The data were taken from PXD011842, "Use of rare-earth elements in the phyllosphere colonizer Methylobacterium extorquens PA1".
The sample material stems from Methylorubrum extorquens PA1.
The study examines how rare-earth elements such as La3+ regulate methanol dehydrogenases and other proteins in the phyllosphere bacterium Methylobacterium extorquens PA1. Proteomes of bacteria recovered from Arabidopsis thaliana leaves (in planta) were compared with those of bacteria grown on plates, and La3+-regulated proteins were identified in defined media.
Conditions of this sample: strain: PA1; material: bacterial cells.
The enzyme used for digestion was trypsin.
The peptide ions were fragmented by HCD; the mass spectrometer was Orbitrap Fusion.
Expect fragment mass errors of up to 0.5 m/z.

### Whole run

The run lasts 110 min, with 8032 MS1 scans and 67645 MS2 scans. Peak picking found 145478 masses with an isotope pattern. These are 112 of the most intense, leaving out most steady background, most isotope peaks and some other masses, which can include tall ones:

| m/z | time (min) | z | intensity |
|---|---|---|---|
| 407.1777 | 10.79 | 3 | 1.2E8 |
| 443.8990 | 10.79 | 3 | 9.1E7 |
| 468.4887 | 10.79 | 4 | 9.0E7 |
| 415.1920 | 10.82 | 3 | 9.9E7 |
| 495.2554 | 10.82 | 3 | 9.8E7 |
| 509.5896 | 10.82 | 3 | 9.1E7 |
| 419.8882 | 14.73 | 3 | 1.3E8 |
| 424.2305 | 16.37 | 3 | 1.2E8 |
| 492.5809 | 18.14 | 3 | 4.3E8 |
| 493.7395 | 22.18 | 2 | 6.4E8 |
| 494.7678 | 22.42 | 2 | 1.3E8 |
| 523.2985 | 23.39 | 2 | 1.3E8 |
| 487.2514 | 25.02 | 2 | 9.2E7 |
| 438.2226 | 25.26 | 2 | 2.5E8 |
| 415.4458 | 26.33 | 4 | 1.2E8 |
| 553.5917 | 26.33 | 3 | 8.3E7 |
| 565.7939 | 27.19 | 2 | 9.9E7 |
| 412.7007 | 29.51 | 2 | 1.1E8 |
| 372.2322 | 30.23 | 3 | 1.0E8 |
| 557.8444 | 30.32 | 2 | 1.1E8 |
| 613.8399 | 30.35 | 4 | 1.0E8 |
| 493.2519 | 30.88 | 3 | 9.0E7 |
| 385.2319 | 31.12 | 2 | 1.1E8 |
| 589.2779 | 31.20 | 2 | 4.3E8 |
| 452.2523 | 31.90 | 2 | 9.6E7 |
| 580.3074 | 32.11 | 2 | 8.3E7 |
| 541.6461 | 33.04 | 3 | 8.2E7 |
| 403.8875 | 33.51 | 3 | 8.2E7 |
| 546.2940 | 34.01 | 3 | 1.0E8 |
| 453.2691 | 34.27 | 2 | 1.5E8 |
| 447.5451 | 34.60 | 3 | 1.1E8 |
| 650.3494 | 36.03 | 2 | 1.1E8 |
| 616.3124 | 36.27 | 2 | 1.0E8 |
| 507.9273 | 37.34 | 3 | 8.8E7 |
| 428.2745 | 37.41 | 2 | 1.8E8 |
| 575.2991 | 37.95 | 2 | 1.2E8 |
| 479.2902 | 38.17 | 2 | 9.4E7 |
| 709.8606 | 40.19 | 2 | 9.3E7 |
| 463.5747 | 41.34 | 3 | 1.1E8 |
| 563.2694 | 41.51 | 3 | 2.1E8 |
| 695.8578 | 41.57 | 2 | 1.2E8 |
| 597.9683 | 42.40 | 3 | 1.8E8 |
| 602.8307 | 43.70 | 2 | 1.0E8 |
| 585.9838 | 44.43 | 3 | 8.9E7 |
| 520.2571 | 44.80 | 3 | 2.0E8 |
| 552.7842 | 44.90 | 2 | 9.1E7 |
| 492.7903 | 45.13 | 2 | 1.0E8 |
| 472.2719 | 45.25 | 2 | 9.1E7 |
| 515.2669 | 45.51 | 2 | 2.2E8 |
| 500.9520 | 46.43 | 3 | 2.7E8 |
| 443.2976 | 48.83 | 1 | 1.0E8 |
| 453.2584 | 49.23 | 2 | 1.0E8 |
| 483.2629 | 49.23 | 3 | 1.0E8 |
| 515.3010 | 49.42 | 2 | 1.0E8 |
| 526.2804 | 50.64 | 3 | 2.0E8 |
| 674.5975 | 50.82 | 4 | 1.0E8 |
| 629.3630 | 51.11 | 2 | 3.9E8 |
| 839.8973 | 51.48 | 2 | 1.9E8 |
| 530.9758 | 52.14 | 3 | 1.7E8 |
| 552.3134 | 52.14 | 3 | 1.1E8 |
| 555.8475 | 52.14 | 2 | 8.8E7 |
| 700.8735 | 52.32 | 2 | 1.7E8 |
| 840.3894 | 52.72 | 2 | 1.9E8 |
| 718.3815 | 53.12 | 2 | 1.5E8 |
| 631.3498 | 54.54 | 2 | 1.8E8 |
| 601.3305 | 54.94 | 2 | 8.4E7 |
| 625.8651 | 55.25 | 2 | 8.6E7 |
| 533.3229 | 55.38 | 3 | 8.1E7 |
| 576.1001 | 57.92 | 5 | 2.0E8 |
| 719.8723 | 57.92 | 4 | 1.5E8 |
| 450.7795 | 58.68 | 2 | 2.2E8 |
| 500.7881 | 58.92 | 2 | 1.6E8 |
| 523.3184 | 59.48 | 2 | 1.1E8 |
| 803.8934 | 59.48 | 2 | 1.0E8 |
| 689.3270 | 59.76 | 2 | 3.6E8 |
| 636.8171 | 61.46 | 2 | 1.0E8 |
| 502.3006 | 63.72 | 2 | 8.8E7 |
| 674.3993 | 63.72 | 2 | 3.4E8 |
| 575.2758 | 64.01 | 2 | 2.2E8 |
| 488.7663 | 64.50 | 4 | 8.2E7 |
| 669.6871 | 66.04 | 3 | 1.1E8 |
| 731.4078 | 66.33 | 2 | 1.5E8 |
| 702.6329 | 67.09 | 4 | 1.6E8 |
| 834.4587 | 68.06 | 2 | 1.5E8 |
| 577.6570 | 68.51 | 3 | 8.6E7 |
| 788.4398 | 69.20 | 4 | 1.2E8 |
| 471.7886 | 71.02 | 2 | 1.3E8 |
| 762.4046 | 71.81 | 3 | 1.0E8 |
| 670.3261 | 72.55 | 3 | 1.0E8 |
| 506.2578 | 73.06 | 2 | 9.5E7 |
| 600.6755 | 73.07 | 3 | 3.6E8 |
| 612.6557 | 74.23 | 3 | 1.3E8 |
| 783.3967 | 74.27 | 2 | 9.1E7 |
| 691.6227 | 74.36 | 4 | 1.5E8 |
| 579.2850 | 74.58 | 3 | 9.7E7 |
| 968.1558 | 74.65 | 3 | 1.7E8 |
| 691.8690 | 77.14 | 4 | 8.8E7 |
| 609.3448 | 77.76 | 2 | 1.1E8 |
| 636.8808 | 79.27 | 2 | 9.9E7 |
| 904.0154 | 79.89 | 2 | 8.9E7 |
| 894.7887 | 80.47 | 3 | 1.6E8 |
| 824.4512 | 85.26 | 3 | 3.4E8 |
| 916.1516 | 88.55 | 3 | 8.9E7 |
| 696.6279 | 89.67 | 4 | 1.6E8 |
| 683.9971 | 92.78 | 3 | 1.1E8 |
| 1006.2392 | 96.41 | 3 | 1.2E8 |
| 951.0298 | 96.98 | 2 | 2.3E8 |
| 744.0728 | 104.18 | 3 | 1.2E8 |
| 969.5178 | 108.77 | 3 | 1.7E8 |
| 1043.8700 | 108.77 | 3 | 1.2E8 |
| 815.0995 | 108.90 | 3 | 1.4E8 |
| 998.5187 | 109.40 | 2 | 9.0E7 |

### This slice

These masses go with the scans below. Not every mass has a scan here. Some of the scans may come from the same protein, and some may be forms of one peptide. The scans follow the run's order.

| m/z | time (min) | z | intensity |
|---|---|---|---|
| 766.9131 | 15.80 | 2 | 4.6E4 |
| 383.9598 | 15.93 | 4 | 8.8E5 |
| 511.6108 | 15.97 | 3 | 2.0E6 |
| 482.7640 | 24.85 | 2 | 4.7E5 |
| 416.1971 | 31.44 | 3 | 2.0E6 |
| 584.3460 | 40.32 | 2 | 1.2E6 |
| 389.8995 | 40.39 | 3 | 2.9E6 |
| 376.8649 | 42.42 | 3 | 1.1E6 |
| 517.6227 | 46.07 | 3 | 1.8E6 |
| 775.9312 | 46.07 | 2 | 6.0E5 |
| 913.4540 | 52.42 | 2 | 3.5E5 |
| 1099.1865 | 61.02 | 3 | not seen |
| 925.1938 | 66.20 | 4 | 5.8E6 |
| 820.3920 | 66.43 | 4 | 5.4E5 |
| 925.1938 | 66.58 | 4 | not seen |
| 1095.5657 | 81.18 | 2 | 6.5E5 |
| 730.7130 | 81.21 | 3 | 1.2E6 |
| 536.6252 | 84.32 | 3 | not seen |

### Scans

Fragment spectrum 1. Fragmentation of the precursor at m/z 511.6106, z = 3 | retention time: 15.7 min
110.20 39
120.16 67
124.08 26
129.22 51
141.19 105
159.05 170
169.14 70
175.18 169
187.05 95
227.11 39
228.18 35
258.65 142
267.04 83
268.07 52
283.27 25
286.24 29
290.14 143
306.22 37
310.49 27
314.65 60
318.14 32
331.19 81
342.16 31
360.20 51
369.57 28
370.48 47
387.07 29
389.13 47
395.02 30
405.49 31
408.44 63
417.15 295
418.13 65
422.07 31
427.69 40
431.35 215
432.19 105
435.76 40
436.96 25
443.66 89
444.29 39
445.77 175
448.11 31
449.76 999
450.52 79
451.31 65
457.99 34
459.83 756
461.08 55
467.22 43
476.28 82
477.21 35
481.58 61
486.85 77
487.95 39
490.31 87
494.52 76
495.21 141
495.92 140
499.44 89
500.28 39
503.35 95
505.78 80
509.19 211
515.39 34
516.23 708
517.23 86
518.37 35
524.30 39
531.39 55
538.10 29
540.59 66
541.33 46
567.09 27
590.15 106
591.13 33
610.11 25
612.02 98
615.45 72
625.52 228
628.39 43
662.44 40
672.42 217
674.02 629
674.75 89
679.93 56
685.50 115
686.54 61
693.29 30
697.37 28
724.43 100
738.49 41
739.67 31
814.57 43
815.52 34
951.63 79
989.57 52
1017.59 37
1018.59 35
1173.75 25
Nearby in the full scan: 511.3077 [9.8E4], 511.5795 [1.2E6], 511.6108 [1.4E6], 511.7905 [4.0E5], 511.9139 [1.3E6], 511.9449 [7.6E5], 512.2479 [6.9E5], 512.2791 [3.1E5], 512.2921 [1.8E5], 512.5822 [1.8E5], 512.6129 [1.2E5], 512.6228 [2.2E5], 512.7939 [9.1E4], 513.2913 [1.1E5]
Putative peptide: GEPAVKHEGPVTGVR (99%)
From: Ribonuclease E (rne, B7KYL2, Methylorubrum extorquens)
Explained peaks: 449.76 [y13³⁺]; 674.02 [y13²⁺]; 625.52 [y12²⁺]; 159.05 [a2]; 175.18 [y1]; 685.50 [y7]; 590.15 [y11²⁺]; 187.05 [b2]; 476.28 [y9²⁺]; 331.19 [y3]; 505.78 [precursor-H2O³⁺]; 951.63 [y9]; 686.54 [y7 13C]; 679.93 [b14²⁺]; 628.39 [y6]; 814.57 [y8]; 738.49 [y14²⁺]; 110.20 [immonium H]

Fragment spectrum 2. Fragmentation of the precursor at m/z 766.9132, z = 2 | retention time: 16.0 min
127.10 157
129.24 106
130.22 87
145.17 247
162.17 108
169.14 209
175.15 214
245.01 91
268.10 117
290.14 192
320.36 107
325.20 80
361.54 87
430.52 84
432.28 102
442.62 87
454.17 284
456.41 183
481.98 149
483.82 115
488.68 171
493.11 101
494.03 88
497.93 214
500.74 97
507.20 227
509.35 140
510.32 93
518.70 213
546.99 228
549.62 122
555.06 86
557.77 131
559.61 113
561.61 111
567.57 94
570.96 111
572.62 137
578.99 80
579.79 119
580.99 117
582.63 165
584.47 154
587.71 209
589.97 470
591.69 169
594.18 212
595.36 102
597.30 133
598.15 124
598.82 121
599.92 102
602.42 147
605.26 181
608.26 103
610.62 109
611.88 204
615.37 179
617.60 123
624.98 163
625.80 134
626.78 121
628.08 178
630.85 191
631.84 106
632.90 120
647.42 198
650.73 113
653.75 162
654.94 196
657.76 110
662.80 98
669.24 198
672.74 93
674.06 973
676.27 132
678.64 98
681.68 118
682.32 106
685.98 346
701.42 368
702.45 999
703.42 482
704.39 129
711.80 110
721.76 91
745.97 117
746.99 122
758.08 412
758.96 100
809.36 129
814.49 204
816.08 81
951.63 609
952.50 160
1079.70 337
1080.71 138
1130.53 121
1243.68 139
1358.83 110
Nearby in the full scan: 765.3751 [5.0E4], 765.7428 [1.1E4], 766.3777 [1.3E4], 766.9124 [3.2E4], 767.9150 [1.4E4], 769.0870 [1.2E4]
Same neutral mass as scan 1, at another charge and at about the same time. Shared peaks include scan 1's y1, y8, y9, y11²⁺ and y13²⁺.
Putative peptide: GEPAVKHEGPVTGVR (99%)
From: Ribonuclease E (rne, B7KYL2, Methylorubrum extorquens)
Explained peaks: 702.45 [b7-NH3]; 674.06 [y13²⁺]; 951.63 [y9]; 703.42 [b7-NH3 13C]; 589.97 [y11²⁺]; 758.08 [precursor-H2O²⁺]; 701.42 [b7-H2O]; 1079.70 [y10]; 454.17 [b5]; 175.15 [y1]; 169.14 [b2-H2O]; 814.49 [y8]; 952.50 [y9 13C]; 1080.71 [y10 13C]; 1358.83 [b14]; 432.28 [y4]

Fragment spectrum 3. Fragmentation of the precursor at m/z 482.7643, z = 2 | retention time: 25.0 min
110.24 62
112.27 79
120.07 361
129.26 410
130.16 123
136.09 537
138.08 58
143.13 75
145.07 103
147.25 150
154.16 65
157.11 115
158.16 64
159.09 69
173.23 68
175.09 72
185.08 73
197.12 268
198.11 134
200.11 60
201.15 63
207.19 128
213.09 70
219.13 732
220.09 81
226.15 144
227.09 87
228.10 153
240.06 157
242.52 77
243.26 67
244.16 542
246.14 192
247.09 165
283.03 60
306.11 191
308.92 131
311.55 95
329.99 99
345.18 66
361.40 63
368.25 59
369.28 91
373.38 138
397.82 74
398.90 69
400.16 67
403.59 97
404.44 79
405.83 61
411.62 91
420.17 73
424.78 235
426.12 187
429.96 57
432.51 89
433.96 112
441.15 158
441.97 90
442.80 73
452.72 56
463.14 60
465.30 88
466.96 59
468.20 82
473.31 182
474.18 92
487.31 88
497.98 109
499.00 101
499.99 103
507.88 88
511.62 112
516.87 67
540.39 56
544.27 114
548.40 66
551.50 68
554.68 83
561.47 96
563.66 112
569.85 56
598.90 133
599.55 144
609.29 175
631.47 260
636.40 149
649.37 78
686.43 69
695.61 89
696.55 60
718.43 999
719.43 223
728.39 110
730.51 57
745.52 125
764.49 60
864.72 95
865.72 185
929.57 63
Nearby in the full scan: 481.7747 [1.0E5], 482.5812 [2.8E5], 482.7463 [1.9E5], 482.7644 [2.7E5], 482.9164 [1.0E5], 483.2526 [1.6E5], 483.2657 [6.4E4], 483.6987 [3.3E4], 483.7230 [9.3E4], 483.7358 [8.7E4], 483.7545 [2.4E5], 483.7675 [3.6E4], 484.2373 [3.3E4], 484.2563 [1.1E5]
Putative peptide: VFSSAQVAR (99%)
From: HAD-IA family hydrolase (KEC54_18145, A0AAX3WAF0, Methylorubrum extorquens)
Explained peaks: 718.43 [y7]; 219.13 [a2]; 120.07 [immonium F]; 631.47 [y6]; 246.14 [y2]; 306.11 [a3]; 473.31 [y4]; 228.10 [y2-H2O]; 157.11 [y1-H2O]; 544.27 [y5]; 175.09 [y1]; 345.18 [y3]

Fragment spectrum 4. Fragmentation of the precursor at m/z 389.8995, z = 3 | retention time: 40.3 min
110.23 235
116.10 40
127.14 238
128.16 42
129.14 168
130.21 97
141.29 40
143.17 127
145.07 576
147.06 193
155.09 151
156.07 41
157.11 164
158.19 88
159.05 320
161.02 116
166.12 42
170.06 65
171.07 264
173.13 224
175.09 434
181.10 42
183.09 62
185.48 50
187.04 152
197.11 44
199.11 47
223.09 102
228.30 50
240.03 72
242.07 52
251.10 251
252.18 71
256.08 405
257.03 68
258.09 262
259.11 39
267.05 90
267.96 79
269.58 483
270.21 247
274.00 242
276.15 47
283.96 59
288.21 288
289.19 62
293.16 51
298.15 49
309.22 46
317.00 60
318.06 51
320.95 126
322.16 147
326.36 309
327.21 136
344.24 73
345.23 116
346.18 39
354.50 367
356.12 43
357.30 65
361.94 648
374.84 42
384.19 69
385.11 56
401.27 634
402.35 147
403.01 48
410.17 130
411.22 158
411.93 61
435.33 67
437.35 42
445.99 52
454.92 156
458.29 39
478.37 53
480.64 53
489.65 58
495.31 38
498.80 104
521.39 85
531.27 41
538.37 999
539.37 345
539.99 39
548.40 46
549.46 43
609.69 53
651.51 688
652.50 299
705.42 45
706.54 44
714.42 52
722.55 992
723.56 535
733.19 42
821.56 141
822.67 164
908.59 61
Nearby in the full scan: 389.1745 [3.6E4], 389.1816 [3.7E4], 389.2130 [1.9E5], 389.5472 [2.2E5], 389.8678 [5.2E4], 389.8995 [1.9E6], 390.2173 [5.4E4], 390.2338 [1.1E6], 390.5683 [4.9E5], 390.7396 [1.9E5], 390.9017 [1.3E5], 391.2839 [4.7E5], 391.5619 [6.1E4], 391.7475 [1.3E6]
Putative peptide: ATSSVALHILR (99%)
From: Ribonuclease E (rne, B7KYL2, Methylorubrum extorquens)
Explained peaks: 538.37 [y4]; 722.55 [y6]; 651.51 [y5]; 361.94 [y6²⁺]; 401.27 [y3]; 145.07 [a2]; 723.56 [y6 13C]; 175.09 [y1]; 539.37 [y4 13C]; 326.36 [y5²⁺]; 652.50 [y5 13C]; 288.21 [y2]; 110.23 [immonium H]; 173.13 [b2]; 157.11 [y1-H2O]; 411.22 [y7²⁺]; 454.92 [y8²⁺]; 155.09 [b2-H2O]; 402.35 [y3 13C]; 821.56 [y7]; 498.80 [y9²⁺]; 521.39 [y4-NH3]; 908.59 [y8]

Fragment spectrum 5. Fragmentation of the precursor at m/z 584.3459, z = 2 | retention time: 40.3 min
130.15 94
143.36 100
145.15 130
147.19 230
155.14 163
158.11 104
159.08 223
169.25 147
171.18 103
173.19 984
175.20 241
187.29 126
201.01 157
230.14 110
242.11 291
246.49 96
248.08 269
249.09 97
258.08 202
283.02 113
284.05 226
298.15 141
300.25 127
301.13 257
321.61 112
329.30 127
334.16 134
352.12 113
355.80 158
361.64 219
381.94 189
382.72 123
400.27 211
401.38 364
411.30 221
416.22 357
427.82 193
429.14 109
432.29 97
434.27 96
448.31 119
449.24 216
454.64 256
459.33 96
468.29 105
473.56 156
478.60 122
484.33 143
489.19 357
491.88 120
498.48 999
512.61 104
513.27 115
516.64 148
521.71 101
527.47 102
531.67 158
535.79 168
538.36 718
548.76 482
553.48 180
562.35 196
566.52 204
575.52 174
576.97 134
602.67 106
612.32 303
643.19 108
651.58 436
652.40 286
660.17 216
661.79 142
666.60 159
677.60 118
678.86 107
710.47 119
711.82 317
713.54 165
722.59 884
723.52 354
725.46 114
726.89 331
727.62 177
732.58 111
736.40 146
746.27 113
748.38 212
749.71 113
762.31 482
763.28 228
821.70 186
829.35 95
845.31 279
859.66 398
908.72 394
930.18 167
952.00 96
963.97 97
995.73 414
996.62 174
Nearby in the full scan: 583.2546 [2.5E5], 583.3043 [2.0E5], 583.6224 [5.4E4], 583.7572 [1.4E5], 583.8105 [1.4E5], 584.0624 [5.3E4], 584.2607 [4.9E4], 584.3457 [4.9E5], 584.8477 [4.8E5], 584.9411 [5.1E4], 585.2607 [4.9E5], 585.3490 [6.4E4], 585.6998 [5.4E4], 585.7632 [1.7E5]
The same neutral mass as scan 4, at another charge and at about the same time. Shared peaks include that scan's y1, y3, y4, y5, y6, y7, y8 and y9²⁺.
Putative peptide: ATSSVALHILR (99%)
From: Ribonuclease E (rne, B7KYL2, Methylorubrum extorquens)
Explained peaks: 498.48 [y9²⁺]; 173.19 [b2]; 722.59 [y6]; 538.36 [y4]; 651.58 [y5]; 995.73 [y9]; 908.72 [y8]; 401.38 [y3]; 723.52 [y6 13C]; 175.20 [y1]; 821.70 [y7]; 575.52 [precursor-H2O²⁺]; 996.62 [y9 13C]; 155.14 [b2-H2O]; 145.15 [a2]; 329.30 [b4-H2O]

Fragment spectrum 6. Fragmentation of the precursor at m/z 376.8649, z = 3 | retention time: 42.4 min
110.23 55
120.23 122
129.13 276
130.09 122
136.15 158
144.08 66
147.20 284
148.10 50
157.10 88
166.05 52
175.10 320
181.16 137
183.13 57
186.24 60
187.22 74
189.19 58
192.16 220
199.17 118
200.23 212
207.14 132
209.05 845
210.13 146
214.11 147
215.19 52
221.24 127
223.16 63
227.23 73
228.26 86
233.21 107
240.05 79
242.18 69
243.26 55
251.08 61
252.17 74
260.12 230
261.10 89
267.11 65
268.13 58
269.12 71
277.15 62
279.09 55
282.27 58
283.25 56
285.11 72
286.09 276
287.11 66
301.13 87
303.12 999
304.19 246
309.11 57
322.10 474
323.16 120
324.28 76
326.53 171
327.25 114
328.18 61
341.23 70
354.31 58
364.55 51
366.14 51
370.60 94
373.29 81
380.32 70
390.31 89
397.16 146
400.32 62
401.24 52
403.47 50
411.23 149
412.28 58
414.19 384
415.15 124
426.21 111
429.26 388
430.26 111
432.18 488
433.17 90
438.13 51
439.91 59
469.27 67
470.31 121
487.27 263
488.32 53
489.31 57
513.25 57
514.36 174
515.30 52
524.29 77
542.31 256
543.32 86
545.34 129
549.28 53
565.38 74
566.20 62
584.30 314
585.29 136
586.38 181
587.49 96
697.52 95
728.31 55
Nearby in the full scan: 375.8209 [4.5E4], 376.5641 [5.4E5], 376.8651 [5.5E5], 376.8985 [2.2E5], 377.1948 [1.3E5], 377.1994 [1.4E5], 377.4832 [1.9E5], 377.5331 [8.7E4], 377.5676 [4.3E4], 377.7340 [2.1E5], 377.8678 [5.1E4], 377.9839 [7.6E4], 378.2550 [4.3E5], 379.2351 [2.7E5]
Putative peptide: AHLFDLEQR (99%)
From: Ribonuclease E (rne, B7KYL2, Methylorubrum extorquens)
Explained peaks: 303.12 [y2]; 209.05 [b2]; 432.18 [y3]; 322.10 [b3]; 414.19 [b7²⁺ or y3-H2O]; 175.10 [y1]; 584.30 [b5]; 286.09 [y2-NH3]; 181.16 [a2]; 585.29 [b5 13C]; 545.34 [y4]; 433.17 [y3 13C]; 157.10 [y1-H2O]; 285.11 [y2-H2O]; 469.27 [b4]

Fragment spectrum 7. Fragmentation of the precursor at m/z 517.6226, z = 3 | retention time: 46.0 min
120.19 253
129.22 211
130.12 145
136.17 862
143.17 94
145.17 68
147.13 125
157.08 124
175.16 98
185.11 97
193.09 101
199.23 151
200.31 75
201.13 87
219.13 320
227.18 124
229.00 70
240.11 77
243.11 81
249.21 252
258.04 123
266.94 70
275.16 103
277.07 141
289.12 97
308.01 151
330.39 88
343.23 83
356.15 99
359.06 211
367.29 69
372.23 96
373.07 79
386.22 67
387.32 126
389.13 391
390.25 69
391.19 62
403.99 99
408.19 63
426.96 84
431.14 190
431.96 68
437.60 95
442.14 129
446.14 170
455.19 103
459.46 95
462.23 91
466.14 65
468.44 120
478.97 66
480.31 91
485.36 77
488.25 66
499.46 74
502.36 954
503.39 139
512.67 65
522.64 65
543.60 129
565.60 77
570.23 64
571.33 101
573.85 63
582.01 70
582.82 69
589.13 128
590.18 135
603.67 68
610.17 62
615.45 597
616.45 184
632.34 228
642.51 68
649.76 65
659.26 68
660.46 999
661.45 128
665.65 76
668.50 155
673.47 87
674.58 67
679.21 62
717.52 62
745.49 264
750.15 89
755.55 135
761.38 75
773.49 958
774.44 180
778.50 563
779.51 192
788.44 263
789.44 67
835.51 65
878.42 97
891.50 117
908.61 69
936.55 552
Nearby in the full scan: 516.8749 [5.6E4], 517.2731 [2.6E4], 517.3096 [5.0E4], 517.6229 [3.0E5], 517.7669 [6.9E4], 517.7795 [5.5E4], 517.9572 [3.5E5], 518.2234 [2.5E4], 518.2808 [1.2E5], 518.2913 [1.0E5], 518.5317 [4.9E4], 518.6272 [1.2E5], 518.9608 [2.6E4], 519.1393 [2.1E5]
Putative peptide: TRTETALYILNQK (99%)
From: Ribonuclease E (rne, B7KYL2, Methylorubrum extorquens)
Explained peaks: 660.46 [b6]; 773.49 [b7]; 502.36 [y4]; 136.17 [immonium Y]; 615.45 [y5]; 778.50 [y6]; 936.55 [b8]; 389.13 [y3]; 779.51 [y6 13C]; 616.45 [y5 13C]; 774.44 [b7 13C]; 503.39 [y4 13C]; 661.45 [b6 13C]; 387.32 [b7²⁺]; 147.13 [y1]; 891.50 [y7]; 275.16 [y2]; 571.33 [b5-H2O]; 372.23 [y3-NH3]; 485.36 [y4-NH3]; 582.01 [b10²⁺]; 390.25 [y3 13C]; 488.25 [b4]

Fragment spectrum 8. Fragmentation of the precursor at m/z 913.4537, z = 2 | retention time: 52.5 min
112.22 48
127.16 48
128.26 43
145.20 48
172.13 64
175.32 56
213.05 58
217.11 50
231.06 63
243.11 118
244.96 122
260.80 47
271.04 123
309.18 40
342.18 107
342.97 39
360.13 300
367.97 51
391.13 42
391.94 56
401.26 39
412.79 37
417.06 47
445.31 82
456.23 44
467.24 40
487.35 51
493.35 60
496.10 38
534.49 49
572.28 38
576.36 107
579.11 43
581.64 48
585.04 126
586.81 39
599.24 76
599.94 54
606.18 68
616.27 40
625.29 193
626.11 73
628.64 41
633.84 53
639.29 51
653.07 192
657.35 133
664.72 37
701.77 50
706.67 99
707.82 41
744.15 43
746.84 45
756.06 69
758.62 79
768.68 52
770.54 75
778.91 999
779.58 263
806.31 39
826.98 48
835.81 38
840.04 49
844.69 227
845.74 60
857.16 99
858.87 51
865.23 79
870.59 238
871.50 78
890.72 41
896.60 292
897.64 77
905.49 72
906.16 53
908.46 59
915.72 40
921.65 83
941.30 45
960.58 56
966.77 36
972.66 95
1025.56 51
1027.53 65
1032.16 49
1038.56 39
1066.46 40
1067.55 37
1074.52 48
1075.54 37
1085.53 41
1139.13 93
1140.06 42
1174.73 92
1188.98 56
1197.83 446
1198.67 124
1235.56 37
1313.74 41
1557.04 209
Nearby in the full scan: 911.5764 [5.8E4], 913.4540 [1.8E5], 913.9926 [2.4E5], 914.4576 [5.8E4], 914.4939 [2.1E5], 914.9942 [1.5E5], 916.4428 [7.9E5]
Putative peptide: unassigned

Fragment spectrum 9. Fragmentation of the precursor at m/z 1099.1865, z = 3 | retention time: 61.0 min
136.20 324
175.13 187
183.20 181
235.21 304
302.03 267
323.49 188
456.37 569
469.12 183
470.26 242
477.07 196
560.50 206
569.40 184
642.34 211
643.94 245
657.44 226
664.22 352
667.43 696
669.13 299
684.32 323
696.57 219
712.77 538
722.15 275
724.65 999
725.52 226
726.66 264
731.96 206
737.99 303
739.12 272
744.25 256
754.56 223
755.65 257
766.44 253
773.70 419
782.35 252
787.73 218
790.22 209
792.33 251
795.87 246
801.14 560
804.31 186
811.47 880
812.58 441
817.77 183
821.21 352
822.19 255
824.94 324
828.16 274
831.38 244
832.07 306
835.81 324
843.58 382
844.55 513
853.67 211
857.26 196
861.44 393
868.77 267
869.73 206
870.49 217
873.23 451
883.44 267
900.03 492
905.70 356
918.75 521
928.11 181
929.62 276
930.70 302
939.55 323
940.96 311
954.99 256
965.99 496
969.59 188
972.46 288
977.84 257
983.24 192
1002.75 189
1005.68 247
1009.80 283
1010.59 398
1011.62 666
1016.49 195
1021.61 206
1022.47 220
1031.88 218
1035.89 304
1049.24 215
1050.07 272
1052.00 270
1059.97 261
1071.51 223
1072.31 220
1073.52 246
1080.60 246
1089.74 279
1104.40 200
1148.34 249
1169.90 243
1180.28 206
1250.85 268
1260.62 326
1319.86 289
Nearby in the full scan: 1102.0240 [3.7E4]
Putative peptide: VYGQQQVM(+15.99)AHQMSISMAQSYAQSGPNPALR at M+1 (45%); VYGQQ(+0.98)QVM(+15.99)AHQMSISMAQSYAQSGPNPALR (10%); VYGQ(+0.98)QQVM(+15.99)AHQMSISMAQSYAQSGPNPALR (10%); VYGQQQ(+0.98)VM(+15.99)AHQMSISMAQSYAQSGPNPALR (5%)
From: DUF305 domain-containing protein (BK022_10350, A0A1S1P4X6, Methylorubrum extorquens), if the peptide is right
Explained peaks for the leading candidate: 724.65 [y7]; 811.47 [y8]; 667.43 [y6]; 1011.62 [y28³⁺]; 456.37 [y4]; 918.75 [b16²⁺]; 812.58 [y8 13C]; 1010.59 [y10]; 1260.62 [y12]; 136.20 [immonium Y]; 939.55 [y9]; 235.21 [a2]; 795.87 [y15²⁺]; 643.94 [b11²⁺]; 470.26 [y9²⁺]; 725.52 [y7 13C]; 1021.61 [b9]; 175.13 [y1]

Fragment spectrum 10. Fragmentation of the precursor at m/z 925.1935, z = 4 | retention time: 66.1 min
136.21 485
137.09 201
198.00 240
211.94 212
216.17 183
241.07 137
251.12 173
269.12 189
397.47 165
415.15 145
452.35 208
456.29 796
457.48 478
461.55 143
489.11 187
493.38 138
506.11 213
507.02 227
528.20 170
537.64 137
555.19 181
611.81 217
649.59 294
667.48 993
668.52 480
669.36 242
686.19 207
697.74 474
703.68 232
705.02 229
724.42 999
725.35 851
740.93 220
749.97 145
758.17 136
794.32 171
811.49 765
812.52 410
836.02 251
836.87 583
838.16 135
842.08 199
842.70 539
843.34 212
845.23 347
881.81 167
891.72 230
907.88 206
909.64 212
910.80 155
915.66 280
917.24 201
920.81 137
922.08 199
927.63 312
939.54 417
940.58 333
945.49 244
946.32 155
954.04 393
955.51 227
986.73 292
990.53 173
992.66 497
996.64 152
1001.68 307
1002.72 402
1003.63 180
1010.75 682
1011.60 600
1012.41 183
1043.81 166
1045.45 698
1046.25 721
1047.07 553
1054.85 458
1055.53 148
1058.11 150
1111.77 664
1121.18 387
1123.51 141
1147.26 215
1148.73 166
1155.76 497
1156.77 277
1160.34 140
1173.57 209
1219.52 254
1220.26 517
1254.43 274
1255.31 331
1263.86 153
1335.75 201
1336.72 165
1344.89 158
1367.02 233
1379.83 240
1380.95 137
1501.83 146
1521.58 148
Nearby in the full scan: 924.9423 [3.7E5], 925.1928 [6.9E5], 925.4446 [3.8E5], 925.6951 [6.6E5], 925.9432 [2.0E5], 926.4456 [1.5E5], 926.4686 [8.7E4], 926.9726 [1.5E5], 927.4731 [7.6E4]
Putative peptide: FDRVYGQQQ(+0.98)VMAHQMSISMAQSYAQSGPNPALR (30%); FDRVYGQQ(+0.98)QVMAHQMSISMAQSYAQSGPNPALR (25%); FDRVYGQ(+0.98)QQVMAHQMSISMAQSYAQSGPNPALR (25%); FDRVYGQQQVMAHQMSISMAQSYAQSGPNPALR at M+1 (15%)
From: DUF305 domain-containing protein (BK022_10350, A0A1S1P4X6, Methylorubrum extorquens)
Explained peaks for the leading candidate: 724.42 [y7]; 667.48 [y6]; 456.29 [y4]; 811.49 [y8]; 1010.75 [y10 or b17²⁺]; 842.70 [b22³⁺]; 1155.76 [b20²⁺]; 136.21 [immonium Y]; 668.52 [y6 13C]; 1054.85 [b18²⁺]; 939.54 [y9]; 812.52 [y8 13C]; 1219.52 [b21²⁺]; 611.81 [b10²⁺]; 1335.75 [b23-H2O²⁺ or b11-H2O]; 1043.81 [b28³⁺]; 1344.89 [b23²⁺]; 1123.51 [b9]

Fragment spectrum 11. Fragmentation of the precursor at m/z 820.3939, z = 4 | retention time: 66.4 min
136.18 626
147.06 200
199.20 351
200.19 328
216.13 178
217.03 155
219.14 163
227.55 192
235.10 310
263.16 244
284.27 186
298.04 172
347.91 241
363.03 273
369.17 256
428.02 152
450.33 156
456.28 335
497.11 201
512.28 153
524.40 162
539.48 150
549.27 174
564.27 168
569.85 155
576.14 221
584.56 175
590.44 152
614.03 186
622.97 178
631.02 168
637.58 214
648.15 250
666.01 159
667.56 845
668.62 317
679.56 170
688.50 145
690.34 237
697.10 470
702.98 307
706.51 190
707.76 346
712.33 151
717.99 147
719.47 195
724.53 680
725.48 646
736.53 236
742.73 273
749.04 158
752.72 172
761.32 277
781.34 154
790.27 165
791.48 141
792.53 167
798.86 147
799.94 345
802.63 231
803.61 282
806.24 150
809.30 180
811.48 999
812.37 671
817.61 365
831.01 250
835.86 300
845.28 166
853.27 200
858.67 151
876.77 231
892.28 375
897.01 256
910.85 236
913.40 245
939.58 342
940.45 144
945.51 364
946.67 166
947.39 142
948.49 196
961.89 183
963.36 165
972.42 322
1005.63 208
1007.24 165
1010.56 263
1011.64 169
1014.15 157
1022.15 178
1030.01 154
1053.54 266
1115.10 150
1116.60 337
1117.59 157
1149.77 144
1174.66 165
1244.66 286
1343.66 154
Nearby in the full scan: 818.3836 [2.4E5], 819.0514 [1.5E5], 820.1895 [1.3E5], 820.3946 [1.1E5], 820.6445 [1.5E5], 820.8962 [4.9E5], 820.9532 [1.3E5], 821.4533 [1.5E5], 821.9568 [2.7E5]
Putative peptide: VYGQQQVMAHQMSISMAQSYAQSGPNPALR (99%)
From: DUF305 domain-containing protein (BK022_10350, A0A1S1P4X6, Methylorubrum extorquens)
Explained peaks: 811.48 [y8]; 667.56 [y6]; 724.53 [y7]; 812.37 [y8 13C]; 136.18 [immonium Y]; 939.58 [y9]; 456.28 [y4]; 668.62 [y6 13C]; 235.10 [a2]; 803.61 [b7]; 363.03 [y7²⁺]; 1053.54 [b19²⁺]; 1010.56 [y10]; 263.16 [b2]; 910.85 [b16²⁺]; 1005.63 [b9]; 706.51 [y7-H2O]; 1011.64 [y10 13C]; 631.02 [y12²⁺]; 845.28 [b15²⁺]; 940.45 [y9 13C]

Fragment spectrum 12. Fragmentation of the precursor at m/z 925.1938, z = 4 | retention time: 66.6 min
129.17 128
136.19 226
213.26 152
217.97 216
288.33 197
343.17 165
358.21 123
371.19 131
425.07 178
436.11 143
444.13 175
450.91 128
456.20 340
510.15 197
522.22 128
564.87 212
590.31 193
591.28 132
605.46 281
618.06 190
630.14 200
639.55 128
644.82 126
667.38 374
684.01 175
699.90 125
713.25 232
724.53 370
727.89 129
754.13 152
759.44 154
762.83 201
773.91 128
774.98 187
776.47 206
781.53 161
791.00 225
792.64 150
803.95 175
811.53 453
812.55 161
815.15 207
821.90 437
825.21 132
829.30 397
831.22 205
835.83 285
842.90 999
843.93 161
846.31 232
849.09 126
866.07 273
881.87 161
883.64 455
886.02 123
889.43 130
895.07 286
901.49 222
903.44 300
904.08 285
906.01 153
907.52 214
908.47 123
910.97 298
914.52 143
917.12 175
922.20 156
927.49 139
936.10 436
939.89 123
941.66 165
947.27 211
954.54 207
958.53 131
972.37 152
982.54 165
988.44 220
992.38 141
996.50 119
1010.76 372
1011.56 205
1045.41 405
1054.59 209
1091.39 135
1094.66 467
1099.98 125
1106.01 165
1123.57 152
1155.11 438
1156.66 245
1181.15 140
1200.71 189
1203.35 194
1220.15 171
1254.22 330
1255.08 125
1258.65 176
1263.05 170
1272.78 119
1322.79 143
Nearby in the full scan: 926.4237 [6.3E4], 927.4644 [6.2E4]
Putative peptide: FDRVYGQQQ(+0.98)VMAHQMSISMAQSYAQSGPNPALR (35%); FDRVYGQQ(+0.98)QVMAHQMSISMAQSYAQSGPNPALR (35%); FDRVYGQ(+0.98)QQVMAHQMSISMAQSYAQSGPNPALR (10%); FDRVYGQQQVMAHQMSISMAQSYAQSGPNPALR at M+1 (5%)
From: DUF305 domain-containing protein (BK022_10350, A0A1S1P4X6, Methylorubrum extorquens)
Explained peaks for the leading candidate: 811.53 [y8]; 667.38 [y6]; 1010.76 [y10]; 724.53 [y7]; 456.20 [y4]; 1254.22 [b22-H2O²⁺]; 910.97 [b15²⁺]; 1156.66 [y11-NH3]; 136.19 [immonium Y]; 1054.59 [b18²⁺]; 954.54 [b16²⁺]; 1011.56 [y10 13C]; 288.33 [y2]; 1263.05 [b22²⁺]; 781.53 [b13²⁺]; 812.55 [y8 13C]; 1123.57 [b9]

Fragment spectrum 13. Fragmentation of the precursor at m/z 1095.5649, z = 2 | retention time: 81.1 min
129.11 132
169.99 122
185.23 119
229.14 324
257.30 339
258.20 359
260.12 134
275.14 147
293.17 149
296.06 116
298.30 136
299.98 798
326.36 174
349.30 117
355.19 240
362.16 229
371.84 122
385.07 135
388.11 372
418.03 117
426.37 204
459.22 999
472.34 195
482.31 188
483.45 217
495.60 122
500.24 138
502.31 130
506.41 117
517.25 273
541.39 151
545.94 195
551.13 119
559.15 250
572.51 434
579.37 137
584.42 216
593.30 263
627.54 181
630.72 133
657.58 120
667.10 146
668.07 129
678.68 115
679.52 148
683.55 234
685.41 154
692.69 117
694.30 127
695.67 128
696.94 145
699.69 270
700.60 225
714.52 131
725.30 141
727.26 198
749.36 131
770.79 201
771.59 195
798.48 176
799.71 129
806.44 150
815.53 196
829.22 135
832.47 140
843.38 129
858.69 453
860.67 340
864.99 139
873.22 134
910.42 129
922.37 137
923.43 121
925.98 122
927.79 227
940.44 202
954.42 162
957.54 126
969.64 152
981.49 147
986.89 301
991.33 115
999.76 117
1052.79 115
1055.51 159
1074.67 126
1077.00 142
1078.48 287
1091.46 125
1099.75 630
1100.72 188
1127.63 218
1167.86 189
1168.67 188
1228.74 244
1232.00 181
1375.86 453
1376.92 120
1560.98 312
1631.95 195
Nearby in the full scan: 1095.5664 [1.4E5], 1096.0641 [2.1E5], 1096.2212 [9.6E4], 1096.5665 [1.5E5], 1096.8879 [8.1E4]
Putative peptide: LDAMQANAFEIQSAQIALQK (99%)
From: DUF305 domain-containing protein (BK022_10350, A0A1S1P4X6, Methylorubrum extorquens)
Explained peaks: 459.22 [y4]; 299.98 [b3]; 1099.75 [y10]; 1375.86 [y12]; 858.69 [y8]; 572.51 [y5]; 388.11 [y3]; 258.20 [y2-NH3]; 257.30 [y2-H2O]; 229.14 [b2]; 1560.98 [y14]; 986.89 [y9]; 1228.74 [y11]; 683.55 [y6-NH3]; 727.26 [b7-NH3]; 815.53 [b8]; 1631.95 [y15]; 1100.72 [y10 13C]; 798.48 [b8-NH3]; 969.64 [y9-NH3]; 541.39 [b5-H2O]; 275.14 [y2]; 129.11 [y1-H2O]; 1091.46 [b10]; 1376.92 [y12 13C]

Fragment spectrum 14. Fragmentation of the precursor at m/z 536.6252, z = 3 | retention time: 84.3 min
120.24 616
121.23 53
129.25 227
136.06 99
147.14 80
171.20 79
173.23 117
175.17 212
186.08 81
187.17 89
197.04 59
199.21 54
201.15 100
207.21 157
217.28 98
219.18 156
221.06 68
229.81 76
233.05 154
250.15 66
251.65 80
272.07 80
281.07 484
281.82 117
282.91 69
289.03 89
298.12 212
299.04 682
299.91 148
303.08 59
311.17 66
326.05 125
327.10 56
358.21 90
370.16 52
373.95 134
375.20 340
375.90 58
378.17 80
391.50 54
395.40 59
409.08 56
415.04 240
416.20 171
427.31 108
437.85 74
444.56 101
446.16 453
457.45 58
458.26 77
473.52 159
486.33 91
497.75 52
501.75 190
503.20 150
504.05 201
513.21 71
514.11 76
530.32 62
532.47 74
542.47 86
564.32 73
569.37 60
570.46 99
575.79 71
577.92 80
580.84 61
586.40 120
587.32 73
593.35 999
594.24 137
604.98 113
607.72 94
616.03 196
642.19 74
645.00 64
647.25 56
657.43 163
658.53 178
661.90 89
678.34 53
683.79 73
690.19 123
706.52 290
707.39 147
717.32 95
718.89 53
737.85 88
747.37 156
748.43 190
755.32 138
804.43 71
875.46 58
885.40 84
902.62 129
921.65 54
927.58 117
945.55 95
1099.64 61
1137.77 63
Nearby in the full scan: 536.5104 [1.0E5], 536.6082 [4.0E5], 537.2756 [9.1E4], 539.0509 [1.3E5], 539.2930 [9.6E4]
Putative peptide: GKPFPDLFLFAAER (99%)
From: HAD-IA family hydrolase (KEC54_18145, A0AAX3WAF0, Methylorubrum extorquens)
Explained peaks: 593.35 [y5]; 120.24 [immonium F]; 446.16 [y4]; 375.20 [y3]; 706.52 [y6]; 175.17 [y1]; 707.39 [y6 13C]; 594.24 [y5 13C]; 902.62 [b8]; 427.31 [y7²⁺]; 717.32 [b13²⁺]; 358.21 [y3-NH3]; 186.08 [b2]; 378.17 [b7²⁺]

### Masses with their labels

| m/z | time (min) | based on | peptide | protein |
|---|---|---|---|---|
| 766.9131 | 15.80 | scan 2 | GEPAVKHEGPVTGVR | rne |
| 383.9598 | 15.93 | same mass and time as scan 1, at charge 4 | GEPAVKHEGPVTGVR | rne |
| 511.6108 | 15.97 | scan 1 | GEPAVKHEGPVTGVR | rne |
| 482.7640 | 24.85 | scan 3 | VFSSAQVAR | HAD-IA family hydrolase (A0AAX3WAF0) |
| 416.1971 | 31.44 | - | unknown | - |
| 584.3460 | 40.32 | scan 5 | ATSSVALHILR | rne |
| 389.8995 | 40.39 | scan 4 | ATSSVALHILR | rne |
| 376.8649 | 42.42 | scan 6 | AHLFDLEQR | rne |
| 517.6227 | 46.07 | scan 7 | TRTETALYILNQK | rne |
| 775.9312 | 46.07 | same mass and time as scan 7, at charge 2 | TRTETALYILNQK | rne |
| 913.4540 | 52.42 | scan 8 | unknown | - |
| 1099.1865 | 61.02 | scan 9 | VYGQQQVM(+15.99)AHQMSISMAQSYAQSGPNPALR at M+1 (only a guess) | DUF305 domain-containing protein (A0A1S1P4X6), if the peptide is right |
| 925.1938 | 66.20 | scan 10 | FDRVYGQQQ(+0.98)VMAHQMSISMAQSYAQSGPNPALR (modification uncertain) | DUF305 domain-containing protein (A0A1S1P4X6) |
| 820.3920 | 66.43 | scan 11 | VYGQQQVMAHQMSISMAQSYAQSGPNPALR | DUF305 domain-containing protein (A0A1S1P4X6) |
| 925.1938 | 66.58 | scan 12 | FDRVYGQQQ(+0.98)VMAHQMSISMAQSYAQSGPNPALR (modification uncertain) | DUF305 domain-containing protein (A0A1S1P4X6) |
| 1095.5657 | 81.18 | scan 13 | LDAMQANAFEIQSAQIALQK | DUF305 domain-containing protein (A0A1S1P4X6) |
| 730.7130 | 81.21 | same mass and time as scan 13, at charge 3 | LDAMQANAFEIQSAQIALQK | DUF305 domain-containing protein (A0A1S1P4X6) |
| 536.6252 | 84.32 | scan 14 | GKPFPDLFLFAAER | HAD-IA family hydrolase (A0AAX3WAF0) |

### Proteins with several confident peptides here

- Scans 1, 2, 4, 5, 6 and 7: 4 peptides of Ribonuclease E (rne, B7KYL2, Methylorubrum extorquens). These scans cover residues 683-693, 711-723, 725-733 and 757-771 of its 1046 residues.
- Scans 3 and 14: 2 peptides of HAD-IA family hydrolase (KEC54_18145, A0AAX3WAF0, Methylorubrum extorquens). These scans cover residues 138-160 of its 228 residues.
- Scans 10, 11, 12 and 13: 3 peptides of DUF305 domain-containing protein (BK022_10350, A0A1S1P4X6, Methylorubrum extorquens). These scans cover residues 29-48 and 180-212 of its 236 residues. Scan 9 may belong here too.